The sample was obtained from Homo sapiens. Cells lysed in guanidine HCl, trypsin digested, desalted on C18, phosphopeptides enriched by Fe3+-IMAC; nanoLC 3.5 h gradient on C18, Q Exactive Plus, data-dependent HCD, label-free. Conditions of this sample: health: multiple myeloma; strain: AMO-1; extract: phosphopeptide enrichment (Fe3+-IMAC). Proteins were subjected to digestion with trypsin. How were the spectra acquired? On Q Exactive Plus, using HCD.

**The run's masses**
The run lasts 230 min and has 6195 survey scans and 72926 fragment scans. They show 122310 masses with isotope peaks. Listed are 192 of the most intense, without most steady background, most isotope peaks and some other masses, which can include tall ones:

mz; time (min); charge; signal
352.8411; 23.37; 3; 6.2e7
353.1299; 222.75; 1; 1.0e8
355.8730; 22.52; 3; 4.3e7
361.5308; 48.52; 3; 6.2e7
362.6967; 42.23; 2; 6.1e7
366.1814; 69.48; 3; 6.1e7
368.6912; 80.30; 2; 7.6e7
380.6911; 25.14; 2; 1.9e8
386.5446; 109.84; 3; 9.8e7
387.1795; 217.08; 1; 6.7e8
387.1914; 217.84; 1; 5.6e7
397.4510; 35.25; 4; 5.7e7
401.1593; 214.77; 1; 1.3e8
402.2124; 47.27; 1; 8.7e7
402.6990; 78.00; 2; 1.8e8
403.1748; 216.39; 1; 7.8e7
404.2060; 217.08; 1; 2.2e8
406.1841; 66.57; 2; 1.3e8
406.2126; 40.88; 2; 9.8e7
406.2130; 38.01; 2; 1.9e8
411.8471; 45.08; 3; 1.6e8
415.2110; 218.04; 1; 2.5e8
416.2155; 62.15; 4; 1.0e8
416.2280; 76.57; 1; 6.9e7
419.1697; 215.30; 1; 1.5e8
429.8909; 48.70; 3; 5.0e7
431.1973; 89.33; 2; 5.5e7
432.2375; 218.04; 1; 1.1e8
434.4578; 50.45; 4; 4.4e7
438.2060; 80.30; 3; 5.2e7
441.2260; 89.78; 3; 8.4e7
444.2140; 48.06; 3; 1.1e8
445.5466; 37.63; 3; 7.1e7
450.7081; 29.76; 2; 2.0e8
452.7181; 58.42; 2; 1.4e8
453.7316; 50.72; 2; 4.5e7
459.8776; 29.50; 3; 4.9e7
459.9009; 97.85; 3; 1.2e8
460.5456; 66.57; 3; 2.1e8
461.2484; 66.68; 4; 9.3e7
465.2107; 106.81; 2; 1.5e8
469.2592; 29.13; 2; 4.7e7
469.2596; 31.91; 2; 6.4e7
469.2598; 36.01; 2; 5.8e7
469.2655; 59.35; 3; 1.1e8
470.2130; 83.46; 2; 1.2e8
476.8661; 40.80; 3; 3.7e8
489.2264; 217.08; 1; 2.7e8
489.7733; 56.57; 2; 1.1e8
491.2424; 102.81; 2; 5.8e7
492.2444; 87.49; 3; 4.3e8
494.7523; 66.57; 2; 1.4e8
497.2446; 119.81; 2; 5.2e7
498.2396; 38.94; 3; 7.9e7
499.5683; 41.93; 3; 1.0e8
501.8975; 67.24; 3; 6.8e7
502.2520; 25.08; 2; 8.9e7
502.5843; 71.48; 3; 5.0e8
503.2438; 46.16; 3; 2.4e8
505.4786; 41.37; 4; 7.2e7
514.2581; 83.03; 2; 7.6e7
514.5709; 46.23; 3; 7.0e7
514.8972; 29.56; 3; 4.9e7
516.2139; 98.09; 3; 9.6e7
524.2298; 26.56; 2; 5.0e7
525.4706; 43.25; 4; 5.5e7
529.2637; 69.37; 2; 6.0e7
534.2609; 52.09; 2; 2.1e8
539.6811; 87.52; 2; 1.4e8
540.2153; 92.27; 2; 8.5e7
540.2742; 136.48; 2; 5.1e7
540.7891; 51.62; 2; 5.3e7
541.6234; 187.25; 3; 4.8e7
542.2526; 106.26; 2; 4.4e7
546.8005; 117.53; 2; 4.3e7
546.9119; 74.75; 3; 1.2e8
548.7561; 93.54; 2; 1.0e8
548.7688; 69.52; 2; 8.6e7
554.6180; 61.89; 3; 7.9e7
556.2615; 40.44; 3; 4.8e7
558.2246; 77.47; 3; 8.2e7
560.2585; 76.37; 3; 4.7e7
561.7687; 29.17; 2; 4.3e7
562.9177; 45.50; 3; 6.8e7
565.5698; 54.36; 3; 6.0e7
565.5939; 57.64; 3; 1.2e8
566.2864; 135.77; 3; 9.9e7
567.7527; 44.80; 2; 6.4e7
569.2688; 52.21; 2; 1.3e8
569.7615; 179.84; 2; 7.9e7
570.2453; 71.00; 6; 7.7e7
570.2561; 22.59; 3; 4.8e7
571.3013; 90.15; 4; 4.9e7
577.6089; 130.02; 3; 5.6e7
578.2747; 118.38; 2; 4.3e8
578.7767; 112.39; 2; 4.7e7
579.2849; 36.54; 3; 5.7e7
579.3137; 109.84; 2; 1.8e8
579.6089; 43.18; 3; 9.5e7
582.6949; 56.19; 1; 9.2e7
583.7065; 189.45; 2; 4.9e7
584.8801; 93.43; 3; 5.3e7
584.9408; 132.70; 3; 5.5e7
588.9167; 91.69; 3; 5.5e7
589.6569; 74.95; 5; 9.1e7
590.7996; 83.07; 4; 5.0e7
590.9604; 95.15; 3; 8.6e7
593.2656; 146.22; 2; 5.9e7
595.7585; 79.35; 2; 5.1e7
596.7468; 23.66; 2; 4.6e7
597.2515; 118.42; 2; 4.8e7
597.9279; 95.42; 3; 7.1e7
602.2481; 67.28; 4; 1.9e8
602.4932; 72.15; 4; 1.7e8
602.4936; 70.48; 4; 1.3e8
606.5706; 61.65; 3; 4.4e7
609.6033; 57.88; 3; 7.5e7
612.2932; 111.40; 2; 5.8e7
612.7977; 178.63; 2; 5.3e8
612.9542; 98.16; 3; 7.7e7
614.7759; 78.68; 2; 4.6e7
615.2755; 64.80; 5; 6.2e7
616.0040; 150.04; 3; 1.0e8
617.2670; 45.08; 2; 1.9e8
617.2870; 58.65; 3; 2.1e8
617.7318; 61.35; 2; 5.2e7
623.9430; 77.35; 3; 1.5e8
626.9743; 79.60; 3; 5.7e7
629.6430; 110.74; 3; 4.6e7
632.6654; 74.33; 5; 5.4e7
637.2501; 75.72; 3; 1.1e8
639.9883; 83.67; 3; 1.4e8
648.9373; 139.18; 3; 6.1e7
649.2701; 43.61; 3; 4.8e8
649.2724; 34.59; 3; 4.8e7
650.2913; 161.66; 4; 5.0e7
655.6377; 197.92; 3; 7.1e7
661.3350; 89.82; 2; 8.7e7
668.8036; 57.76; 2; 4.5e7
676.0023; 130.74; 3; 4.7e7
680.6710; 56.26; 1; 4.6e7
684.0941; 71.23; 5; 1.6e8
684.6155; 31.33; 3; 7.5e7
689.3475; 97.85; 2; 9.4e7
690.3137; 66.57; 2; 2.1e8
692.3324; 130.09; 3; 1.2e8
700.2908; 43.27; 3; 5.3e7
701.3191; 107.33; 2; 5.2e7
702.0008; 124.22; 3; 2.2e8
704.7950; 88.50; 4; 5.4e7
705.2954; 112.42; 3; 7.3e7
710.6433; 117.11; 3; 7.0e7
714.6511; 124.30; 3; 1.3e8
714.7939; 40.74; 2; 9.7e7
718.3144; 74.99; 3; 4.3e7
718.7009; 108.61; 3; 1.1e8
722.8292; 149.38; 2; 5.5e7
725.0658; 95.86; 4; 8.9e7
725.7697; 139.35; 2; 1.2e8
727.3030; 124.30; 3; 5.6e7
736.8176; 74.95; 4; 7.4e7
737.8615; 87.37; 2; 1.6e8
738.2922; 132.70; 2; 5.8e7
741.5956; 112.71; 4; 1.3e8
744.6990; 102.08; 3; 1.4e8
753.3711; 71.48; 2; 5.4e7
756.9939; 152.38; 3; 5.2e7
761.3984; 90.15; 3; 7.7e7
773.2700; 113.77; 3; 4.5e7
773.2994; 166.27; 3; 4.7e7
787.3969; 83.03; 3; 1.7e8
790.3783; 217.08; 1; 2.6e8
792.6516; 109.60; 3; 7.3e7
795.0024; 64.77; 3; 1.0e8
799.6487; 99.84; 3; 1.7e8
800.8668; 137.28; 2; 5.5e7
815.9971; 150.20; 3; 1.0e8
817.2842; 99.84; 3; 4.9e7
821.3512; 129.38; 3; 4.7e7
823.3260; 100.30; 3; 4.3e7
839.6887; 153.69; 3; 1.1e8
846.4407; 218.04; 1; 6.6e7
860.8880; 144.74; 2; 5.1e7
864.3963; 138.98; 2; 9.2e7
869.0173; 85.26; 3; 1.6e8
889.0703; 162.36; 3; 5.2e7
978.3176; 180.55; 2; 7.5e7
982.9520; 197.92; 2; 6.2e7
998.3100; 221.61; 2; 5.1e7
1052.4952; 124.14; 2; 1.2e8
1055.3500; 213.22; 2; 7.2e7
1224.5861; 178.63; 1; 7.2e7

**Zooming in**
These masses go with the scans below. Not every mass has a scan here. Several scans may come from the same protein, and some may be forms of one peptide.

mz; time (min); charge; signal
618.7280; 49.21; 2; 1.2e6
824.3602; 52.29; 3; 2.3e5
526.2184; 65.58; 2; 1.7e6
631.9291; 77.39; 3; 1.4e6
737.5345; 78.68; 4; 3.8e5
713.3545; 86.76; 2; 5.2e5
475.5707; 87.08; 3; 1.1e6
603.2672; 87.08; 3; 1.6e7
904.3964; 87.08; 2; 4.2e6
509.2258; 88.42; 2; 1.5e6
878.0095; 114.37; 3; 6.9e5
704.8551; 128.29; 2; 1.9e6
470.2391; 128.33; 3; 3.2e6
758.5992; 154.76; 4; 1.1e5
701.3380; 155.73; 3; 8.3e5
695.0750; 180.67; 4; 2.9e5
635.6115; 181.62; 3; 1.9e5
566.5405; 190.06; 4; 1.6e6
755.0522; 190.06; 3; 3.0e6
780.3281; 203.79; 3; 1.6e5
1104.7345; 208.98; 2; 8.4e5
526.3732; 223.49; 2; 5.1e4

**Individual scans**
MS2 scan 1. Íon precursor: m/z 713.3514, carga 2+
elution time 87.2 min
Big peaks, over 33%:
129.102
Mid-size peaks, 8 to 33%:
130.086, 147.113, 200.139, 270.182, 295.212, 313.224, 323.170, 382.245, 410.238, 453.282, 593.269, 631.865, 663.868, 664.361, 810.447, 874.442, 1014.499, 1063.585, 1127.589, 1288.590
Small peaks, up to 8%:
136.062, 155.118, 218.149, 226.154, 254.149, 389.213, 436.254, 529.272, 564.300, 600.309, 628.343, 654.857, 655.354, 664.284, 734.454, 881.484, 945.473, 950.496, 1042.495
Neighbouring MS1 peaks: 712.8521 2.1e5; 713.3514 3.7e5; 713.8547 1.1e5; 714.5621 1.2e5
Identified fragments:
147.113: y1
218.149: y2
389.213: y4
593.269: y6
874.442: y9
945.473: y10
200.139: b2
313.224: b3
129.102: y1-H2O
130.086: y1-NH3
529.272: y6-CH4SO
600.309: y7-CH4SO
810.447: y9-CH4SO
881.484: y10-CH4SO
1014.499: y11-H3PO4
1127.589: y12-H3PO4
564.300: y12-H3PO4²⁺
628.343: y13-H3PO4²⁺
295.212: b3-H2O
382.245: b4-H3PO4
453.282: b5-H3PO4
734.454: b8-H3PO4
663.868: precursor-H3PO4²⁺
ID: AKLS[Phospho]APLAGM[Oxidation]GNAK via the M+1 peak
Chance of being right: 99%

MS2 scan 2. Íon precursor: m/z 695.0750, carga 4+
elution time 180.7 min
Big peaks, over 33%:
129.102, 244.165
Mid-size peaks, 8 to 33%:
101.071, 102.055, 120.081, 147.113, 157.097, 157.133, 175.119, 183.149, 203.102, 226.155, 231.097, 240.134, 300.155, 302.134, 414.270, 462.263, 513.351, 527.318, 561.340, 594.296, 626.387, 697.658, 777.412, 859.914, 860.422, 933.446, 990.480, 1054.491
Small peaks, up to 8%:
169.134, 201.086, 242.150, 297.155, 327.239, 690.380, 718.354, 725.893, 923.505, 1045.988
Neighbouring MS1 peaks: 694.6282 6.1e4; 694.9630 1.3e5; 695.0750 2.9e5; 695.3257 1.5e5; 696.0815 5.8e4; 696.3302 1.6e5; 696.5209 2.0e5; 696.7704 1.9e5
Identified fragments:
175.119: y1
513.351: y4
157.097: b2
859.914: y14-H3PO4²⁺
933.446: y15-H3PO4²⁺
990.480: y16-H3PO4²⁺
1054.491: y17-H3PO4²⁺
240.134: b3-H2O
129.102: a2
302.134: internal-TEA
101.071: immonium Q
102.055: immonium E
120.081: immonium F
860.422: y14-H3PO4²⁺ 13C
ID: GVTEAIQNFS[Phospho]FRSQEDMNEPLKR via the M+1 peak
Chance of being right: 50%
Alternatives: GVTEAIQNFSFRS[Phospho]QEDMNEPLKR via the M+1 peak - 40%

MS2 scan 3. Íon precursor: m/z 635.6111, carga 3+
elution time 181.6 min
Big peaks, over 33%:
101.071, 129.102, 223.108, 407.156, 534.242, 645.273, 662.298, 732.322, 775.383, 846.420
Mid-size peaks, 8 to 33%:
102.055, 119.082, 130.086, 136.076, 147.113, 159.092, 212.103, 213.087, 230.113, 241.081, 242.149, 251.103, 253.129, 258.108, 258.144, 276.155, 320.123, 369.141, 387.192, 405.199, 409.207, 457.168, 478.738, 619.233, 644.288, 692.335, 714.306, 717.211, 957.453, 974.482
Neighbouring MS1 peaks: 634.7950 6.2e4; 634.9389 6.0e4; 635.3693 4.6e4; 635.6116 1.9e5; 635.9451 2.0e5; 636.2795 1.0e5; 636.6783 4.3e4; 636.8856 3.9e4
Identified fragments:
147.113: y1
276.155: y2
405.199: y3
534.242: y4
662.298: y5
775.383: y6
846.420: y7
974.482: y8
251.103: b2
717.211: b6
129.102: y1-H2O
130.086: y1-NH3
258.144: y2-H2O
387.192: y3-H2O
644.288: y5-H2O
645.273: y5-NH3
957.453: y8-NH3
478.738: y8-H2O²⁺
692.335: y12-NH3²⁺
320.123: b3-H3PO4
407.156: b4-H3PO4
619.233: b6-H3PO4
732.322: b7-H3PO4
223.108: a2
212.103: internal-TQ-H2O
213.087: internal-PD
230.113: internal-TQ
242.149: internal-IQ
258.108: internal-QE
101.071: immonium Q
102.055: immonium E
136.076: immonium Y
ID: SYS[Phospho]SPDITQAIQEEEK
Chance of being right: 50%
Alternatives: SYSS[Phospho]PDITQAIQEEEK - 45%

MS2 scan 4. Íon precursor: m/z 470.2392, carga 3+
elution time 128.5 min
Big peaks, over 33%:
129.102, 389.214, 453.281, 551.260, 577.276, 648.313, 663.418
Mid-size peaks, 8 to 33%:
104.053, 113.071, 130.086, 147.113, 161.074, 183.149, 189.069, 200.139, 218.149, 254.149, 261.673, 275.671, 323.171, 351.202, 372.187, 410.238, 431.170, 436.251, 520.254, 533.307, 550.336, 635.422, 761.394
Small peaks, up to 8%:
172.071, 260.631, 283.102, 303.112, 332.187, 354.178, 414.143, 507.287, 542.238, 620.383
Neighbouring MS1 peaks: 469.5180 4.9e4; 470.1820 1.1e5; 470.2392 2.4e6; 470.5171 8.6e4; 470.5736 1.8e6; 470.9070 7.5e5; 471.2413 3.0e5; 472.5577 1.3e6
Identified fragments:
147.113: y1
218.149: y2
389.214: y4
520.254: y5
260.631: y5²⁺
577.276: y6
200.139: b2
551.260: b5
648.313: b6
761.394: b7
129.102: y1-H2O
130.086: y1-NH3
372.187: y4-NH3
453.281: b5-H3PO4
550.336: b6-H3PO4
275.671: b6-H3PO4²⁺
663.418: b7-H3PO4
161.074: internal-GM-CO
172.071: internal-GN
189.069: internal-GM
303.112: internal-MGN
104.053: immonium M
ID: AKLS[Phospho]APLAGMGNAK
Chance of being right: 99%

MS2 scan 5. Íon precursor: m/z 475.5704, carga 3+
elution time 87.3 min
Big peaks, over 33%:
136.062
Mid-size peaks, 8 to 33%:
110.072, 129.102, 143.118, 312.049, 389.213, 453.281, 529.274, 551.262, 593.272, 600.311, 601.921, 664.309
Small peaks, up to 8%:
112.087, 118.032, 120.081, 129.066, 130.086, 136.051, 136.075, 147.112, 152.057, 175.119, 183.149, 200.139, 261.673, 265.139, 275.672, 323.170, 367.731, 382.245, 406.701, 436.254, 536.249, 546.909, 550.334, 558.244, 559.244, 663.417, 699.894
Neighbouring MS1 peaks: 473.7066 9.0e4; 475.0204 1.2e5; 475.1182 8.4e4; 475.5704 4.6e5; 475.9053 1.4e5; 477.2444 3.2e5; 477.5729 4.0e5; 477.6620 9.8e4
Relative to scan 4, the neutral mass is about 15.99 Da heavier. Recurring here: that scan's b2, b5, y1 and y4. Moved by the same mass: that scan's y5 to 536.249, y6 to 593.272.
Identified fragments:
147.112: y1
389.213: y4
536.249: y5
593.272: y6
664.309: y7
200.139: b2
551.262: b5
129.102: y1-H2O
130.086: y1-NH3
529.274: y6-CH4SO
600.311: y7-CH4SO
382.245: b4-H3PO4
453.281: b5-H3PO4
550.334: b6-H3PO4
275.672: b6-H3PO4²⁺
663.417: b7-H3PO4
367.731: b8-H3PO4²⁺
ID: AKLS[Phospho]APLAGM[Oxidation]GNAK
Chance of being right: 99%

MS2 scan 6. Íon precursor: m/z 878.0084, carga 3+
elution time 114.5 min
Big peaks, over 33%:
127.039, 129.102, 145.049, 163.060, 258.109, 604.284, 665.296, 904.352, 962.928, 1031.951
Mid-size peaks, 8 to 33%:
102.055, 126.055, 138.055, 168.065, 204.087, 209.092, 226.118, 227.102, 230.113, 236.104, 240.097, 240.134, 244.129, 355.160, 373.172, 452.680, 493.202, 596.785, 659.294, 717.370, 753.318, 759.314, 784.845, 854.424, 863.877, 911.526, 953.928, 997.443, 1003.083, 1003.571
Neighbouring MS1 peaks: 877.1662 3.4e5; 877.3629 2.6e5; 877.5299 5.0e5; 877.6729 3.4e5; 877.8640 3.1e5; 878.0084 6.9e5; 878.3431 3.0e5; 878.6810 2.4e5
Identified fragments:
604.284: y5
717.370: y6
854.424: y7
596.785: y11²⁺
784.845: y15²⁺
863.877: y17²⁺
962.928: y19²⁺
759.314: y22³⁺
953.928: y19-H2O²⁺
997.443: y20-H3PO4²⁺
258.109: b3-H3PO4
355.160: b4-H3PO4
102.055: immonium E
ID: SST[Phospho]PSS[Phospho]PTGTSSSDSGGHHIGWGER via the M+1 peak
Chance of being right: 35%
Alternatives: S[Phospho]STPSS[Phospho]PTGTSSSDSGGHHIGWGER via the M+1 peak - 25%; SS[Phospho]TPSS[Phospho]PTGTSSSDSGGHHIGWGER via the M+1 peak - 20%

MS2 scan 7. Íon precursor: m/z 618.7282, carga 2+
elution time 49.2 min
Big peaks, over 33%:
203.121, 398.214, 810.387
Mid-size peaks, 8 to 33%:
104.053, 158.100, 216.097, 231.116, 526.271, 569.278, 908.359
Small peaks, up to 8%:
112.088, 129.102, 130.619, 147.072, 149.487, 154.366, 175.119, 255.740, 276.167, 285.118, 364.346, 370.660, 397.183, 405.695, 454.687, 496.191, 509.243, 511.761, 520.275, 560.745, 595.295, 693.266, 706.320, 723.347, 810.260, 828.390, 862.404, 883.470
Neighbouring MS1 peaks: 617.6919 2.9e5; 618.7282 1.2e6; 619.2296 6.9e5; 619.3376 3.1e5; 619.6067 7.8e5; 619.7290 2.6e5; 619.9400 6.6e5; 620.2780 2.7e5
Identified fragments:
175.119: y1
496.191: y4
231.116: b2
398.214: y4-H3PO4
526.271: y5-H3PO4
693.266: y6-H2O
908.359: y8-H3PO4
454.687: y8-H3PO4²⁺
203.121: a2
216.097: internal-QS
104.053: immonium M
112.088: immonium R-NH3
ID: MVS[Phospho]QSQPGS[Phospho]R
Chance of being right: 55%
Alternatives: MVSQS[Phospho]QPGS[Phospho]R - 35%

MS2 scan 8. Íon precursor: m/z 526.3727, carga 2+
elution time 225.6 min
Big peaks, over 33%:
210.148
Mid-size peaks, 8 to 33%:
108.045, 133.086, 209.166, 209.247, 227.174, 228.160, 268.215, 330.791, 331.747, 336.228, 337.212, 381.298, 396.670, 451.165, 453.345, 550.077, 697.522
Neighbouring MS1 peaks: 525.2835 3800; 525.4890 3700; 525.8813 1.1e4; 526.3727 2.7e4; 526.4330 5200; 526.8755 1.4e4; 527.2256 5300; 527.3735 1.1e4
Identified fragments: -
ID: none found

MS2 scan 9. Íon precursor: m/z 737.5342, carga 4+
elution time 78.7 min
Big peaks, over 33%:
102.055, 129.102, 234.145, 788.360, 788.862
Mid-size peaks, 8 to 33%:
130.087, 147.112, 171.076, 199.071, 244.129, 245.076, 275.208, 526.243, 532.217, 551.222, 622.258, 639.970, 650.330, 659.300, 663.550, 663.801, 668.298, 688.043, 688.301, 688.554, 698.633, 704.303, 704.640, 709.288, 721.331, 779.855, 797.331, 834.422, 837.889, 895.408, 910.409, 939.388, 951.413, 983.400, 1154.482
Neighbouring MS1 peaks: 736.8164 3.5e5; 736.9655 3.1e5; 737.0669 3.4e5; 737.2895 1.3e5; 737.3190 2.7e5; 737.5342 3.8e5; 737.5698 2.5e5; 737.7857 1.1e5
Identified fragments:
551.222: y4
622.258: y5
709.288: y6
895.408: b7-NH3
102.055: immonium E
ID: RRYESYGMHSDDDANSDAS[Phospho]SAC[Carbamidomethyl]SER via the M+1 peak
Chance of being right: 15%
Alternatives: RRYESYGMHS[Phospho]DDDANSDASSAC[Carbamidomethyl]SER via the M+1 peak - 15%; RRYESYGMHSDDDANS[Phospho]DASSAC[Carbamidomethyl]SER via the M+1 peak - 10%; RRYESY[Phospho]GMHSDDDANSDASSAC[Carbamidomethyl]SER via the M+1 peak - 5%

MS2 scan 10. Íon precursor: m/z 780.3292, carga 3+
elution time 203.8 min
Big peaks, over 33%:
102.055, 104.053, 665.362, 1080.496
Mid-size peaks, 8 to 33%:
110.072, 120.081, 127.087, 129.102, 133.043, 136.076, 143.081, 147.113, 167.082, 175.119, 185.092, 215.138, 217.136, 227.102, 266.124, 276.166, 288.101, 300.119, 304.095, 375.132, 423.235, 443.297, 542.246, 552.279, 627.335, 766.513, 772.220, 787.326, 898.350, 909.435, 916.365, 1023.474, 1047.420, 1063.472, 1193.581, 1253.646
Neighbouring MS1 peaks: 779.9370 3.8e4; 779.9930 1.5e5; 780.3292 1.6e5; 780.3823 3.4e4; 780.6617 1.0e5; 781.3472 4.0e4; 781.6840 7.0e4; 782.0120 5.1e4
Identified fragments:
175.119: y1
276.166: y2
423.235: y3
552.279: y4
665.362: y5
909.435: y7
1023.474: y8
1080.496: y9
1193.581: y10
772.220: b7
1063.472: y9-NH3
304.095: b3-H3PO4
375.132: b4-H3PO4
787.326: b8-H3PO4
916.365: b9-H3PO4
1047.420: b10-H3PO4
167.082: internal-PS-H2O
185.092: internal-PS
300.119: internal-PSD
542.246: internal-PSDLE
102.055: immonium E
104.053: immonium M
120.081: immonium F
ID: S[Phospho]M[Oxidation]SAPSDLEMIGNEDLEFTR via the M+1 peak
Chance of being right: 55%
Alternatives: SM[Oxidation]S[Phospho]APSDLEMIGNEDLEFTR via the M+1 peak - 30%; SM[Oxidation]SAPS[Phospho]DLEMIGNEDLEFTR via the M+1 peak - 10%

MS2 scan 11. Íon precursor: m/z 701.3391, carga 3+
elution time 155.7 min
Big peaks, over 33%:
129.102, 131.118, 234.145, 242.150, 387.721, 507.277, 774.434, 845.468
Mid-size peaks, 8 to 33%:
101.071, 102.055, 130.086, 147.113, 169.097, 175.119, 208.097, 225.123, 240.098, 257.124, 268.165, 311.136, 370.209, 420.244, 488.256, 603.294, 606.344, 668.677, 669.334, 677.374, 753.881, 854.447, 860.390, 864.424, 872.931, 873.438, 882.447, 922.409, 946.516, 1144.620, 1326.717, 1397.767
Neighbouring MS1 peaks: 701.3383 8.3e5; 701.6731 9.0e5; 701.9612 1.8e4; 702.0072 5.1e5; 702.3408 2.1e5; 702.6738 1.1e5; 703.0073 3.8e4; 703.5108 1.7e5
Identified fragments:
175.119: y1
669.334: y11²⁺
860.390: b8
1326.717: y12-H3PO4
102.055: a1
101.071: immonium Q
ID: ESSRDTSPVRSFQPLAS[Phospho]R via the M+2 peak
Chance of being right: 40%
Alternatives: ESSRDTSPVRS[Phospho]FQPLASR via the M+2 peak - 15%

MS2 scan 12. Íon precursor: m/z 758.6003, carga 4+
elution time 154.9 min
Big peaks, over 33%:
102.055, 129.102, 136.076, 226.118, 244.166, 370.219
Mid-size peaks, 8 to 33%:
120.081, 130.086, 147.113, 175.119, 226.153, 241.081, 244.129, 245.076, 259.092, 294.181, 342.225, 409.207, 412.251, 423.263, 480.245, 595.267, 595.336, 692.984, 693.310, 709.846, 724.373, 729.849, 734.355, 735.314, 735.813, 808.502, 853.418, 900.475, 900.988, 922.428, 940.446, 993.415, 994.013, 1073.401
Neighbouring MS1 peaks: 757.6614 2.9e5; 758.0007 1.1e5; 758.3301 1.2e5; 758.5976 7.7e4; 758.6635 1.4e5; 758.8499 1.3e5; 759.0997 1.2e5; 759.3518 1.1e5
Identified fragments:
147.113: y1
244.166: y2
412.251: y4
900.475: y18²⁺
244.129: b2
129.102: y1-H2O
130.086: y1-NH3
226.153: y2-H2O
226.118: b2-H2O
102.055: immonium E
120.081: immonium F
ID: DKS[Phospho]FDDEESVDGNRPSSAASAFKVPAPK
Chance of being right: 30%
Alternatives: DKSFDDEES[Phospho]VDGNRPSSAASAFKVPAPK - 20%

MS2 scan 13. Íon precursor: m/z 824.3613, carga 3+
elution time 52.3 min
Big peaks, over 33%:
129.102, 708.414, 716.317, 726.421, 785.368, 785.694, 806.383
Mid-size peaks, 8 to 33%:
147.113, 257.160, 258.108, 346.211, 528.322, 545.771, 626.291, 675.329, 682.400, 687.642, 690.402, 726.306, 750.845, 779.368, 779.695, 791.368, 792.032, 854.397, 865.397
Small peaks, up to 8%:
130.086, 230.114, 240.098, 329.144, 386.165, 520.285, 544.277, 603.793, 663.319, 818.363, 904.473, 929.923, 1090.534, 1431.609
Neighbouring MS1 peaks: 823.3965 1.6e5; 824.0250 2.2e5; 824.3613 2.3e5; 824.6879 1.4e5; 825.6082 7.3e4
Identified fragments:
147.113: y1
346.211: y3
675.329: y6
904.473: y8
1090.534: y10
545.771: y10²⁺
258.108: b2
329.144: b3
386.165: b4
129.102: y1-H2O
130.086: y1-NH3
257.160: y2-H2O
750.845: y14-H2O²⁺
865.397: y17-H3PO4²⁺
929.923: y18-H3PO4²⁺
240.098: b2-H2O
854.397: b9-H3PO4
230.114: a2
791.368: precursor-H3PO4³⁺
ID: QEAGKEGT[Phospho]APSEN[Deamidated]GETKAEEAQK via the M+1 peak
Chance of being right: 90%

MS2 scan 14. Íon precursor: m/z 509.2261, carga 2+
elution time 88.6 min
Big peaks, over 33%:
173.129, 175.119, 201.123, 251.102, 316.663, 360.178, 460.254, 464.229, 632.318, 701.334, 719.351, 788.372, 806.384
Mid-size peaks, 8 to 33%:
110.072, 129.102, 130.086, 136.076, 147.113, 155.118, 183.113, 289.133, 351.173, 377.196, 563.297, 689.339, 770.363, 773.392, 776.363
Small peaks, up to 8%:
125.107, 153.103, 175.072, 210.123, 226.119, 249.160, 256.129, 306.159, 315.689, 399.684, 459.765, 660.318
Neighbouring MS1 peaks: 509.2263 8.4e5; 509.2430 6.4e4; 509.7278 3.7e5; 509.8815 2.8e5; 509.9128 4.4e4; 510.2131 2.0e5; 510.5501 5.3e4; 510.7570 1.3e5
Identified fragments:
175.119: y1
306.159: y2
377.196: y3
464.229: y4
563.297: y5
201.123: b2
289.133: y2-NH3
632.318: y6-H3PO4
316.663: y6-H3PO4²⁺
719.351: y7-H3PO4
360.178: y7-H3PO4²⁺
806.384: y8-H3PO4
183.113: b2-H2O
173.129: a2
175.072: internal-SS
ID: LSSS[Phospho]VSAMR
Chance of being right: 95%

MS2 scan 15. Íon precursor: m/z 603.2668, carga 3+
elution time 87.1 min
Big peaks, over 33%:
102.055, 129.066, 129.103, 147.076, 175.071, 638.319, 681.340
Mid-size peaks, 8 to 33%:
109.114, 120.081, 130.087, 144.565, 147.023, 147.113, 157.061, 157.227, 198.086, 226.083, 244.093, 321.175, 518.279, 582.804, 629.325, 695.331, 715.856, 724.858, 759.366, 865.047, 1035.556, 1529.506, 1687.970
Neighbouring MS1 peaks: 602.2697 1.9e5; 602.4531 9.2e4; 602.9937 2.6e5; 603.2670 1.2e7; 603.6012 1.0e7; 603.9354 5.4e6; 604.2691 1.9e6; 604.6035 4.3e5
Identified fragments:
147.113: y1
321.175: y3
1035.556: y9
518.279: y9²⁺
582.804: y10²⁺
175.071: b2
129.103: y1-H2O
130.087: y1-NH3
638.319: y11-NH3²⁺
681.340: y12-H3PO4²⁺
724.858: y13-H3PO4²⁺
157.061: b2-H2O
244.093: b3-H2O
147.076: a2
102.055: immonium E
120.081: immonium F
ID: SSSSS[Phospho]QESLNRPFSSK
Chance of being right: 85%

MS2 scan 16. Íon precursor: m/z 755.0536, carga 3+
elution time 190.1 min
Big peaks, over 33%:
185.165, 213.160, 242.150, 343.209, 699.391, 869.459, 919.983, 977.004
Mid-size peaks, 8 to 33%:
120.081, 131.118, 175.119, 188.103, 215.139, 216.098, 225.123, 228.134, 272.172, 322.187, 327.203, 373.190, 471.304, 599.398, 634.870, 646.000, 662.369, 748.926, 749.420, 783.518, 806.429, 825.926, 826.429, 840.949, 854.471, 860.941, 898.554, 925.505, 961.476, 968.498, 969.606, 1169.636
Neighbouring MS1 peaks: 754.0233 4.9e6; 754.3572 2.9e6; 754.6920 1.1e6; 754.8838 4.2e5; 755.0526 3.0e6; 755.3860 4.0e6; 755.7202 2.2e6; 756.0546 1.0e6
Identified fragments:
175.119: y1
343.209: y3
471.304: y4
599.398: y5
783.518: y7
898.554: y8
634.870: y12²⁺
699.391: y13²⁺
748.926: y14²⁺
213.160: b2
327.203: b3
840.949: y16-H3PO4²⁺
869.459: y17-H3PO4²⁺
919.983: y18-H3PO4²⁺
977.004: y19-H3PO4²⁺
185.165: a2
188.103: internal-NT-CO
216.098: internal-NT
228.134: internal-LN
242.150: internal-AVA
ID: VLNTGS[Phospho]DVEEAVADALKKPAR
Chance of being right: 99%

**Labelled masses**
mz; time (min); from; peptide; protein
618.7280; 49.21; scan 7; MVS[Phospho]QSQPGS[Phospho]R (site uncertain); CLASP2
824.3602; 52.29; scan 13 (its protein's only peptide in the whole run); QEAGKEGT[Phospho]APSEN[Deamidated]GETKAEEAQK via the M+1 peak; HMGN3 (rests on one peptide)
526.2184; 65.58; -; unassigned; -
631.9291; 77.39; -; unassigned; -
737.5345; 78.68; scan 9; RRYESYGMHSDDDANSDAS[Phospho]SAC[Carbamidomethyl]SER via the M+1 peak (only a guess); CLASP2, if the peptide is right
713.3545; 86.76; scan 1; AKLS[Phospho]APLAGM[Oxidation]GNAK via the M+1 peak; CLASP2
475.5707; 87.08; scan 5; AKLS[Phospho]APLAGM[Oxidation]GNAK; CLASP2
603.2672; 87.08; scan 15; SSSSS[Phospho]QESLNRPFSSK; CLASP2
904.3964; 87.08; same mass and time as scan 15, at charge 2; SSSSS[Phospho]QESLNRPFSSK; CLASP2
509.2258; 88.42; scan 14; LSSS[Phospho]VSAMR; CLASP2
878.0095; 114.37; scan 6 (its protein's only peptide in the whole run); SST[Phospho]PSS[Phospho]PTGTSSSDSGGHHIGWGER via the M+1 peak (only a guess); PHKA2, if the peptide is right (rests on one peptide)
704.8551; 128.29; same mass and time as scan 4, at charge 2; AKLS[Phospho]APLAGMGNAK; CLASP2
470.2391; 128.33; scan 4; AKLS[Phospho]APLAGMGNAK; CLASP2
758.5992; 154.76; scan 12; DKS[Phospho]FDDEESVDGNRPSSAASAFKVPAPK (only a guess); CLASP2, if the peptide is right
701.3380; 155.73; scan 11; ESSRDTSPVRSFQPLAS[Phospho]R via the M+2 peak (only a guess); CLASP2, if the peptide is right
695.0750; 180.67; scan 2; GVTEAIQNFS[Phospho]FRSQEDMNEPLKR via the M+1 peak (site uncertain); CLASP2
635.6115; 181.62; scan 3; SYS[Phospho]SPDITQAIQEEEK (site uncertain); USP8
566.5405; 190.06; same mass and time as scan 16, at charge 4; VLNTGS[Phospho]DVEEAVADALKKPAR; CLASP2
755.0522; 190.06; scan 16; VLNTGS[Phospho]DVEEAVADALKKPAR; CLASP2
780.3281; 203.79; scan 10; S[Phospho]M[Oxidation]SAPSDLEMIGNEDLEFTR via the M+1 peak (site uncertain); HECTD4
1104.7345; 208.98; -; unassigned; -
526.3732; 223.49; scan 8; unassigned; -

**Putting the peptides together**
- Scans 1, 2, 4, 5, 7, 14, 15 and 16: 6 peptides of CLIP-associating protein 2 (CLASP2, O75122). These scans cover residues 323-338, 427-440, 451-460, 582-611 and 943-965 of its 1294 residues. Scans 9, 11 and 12 may belong here too.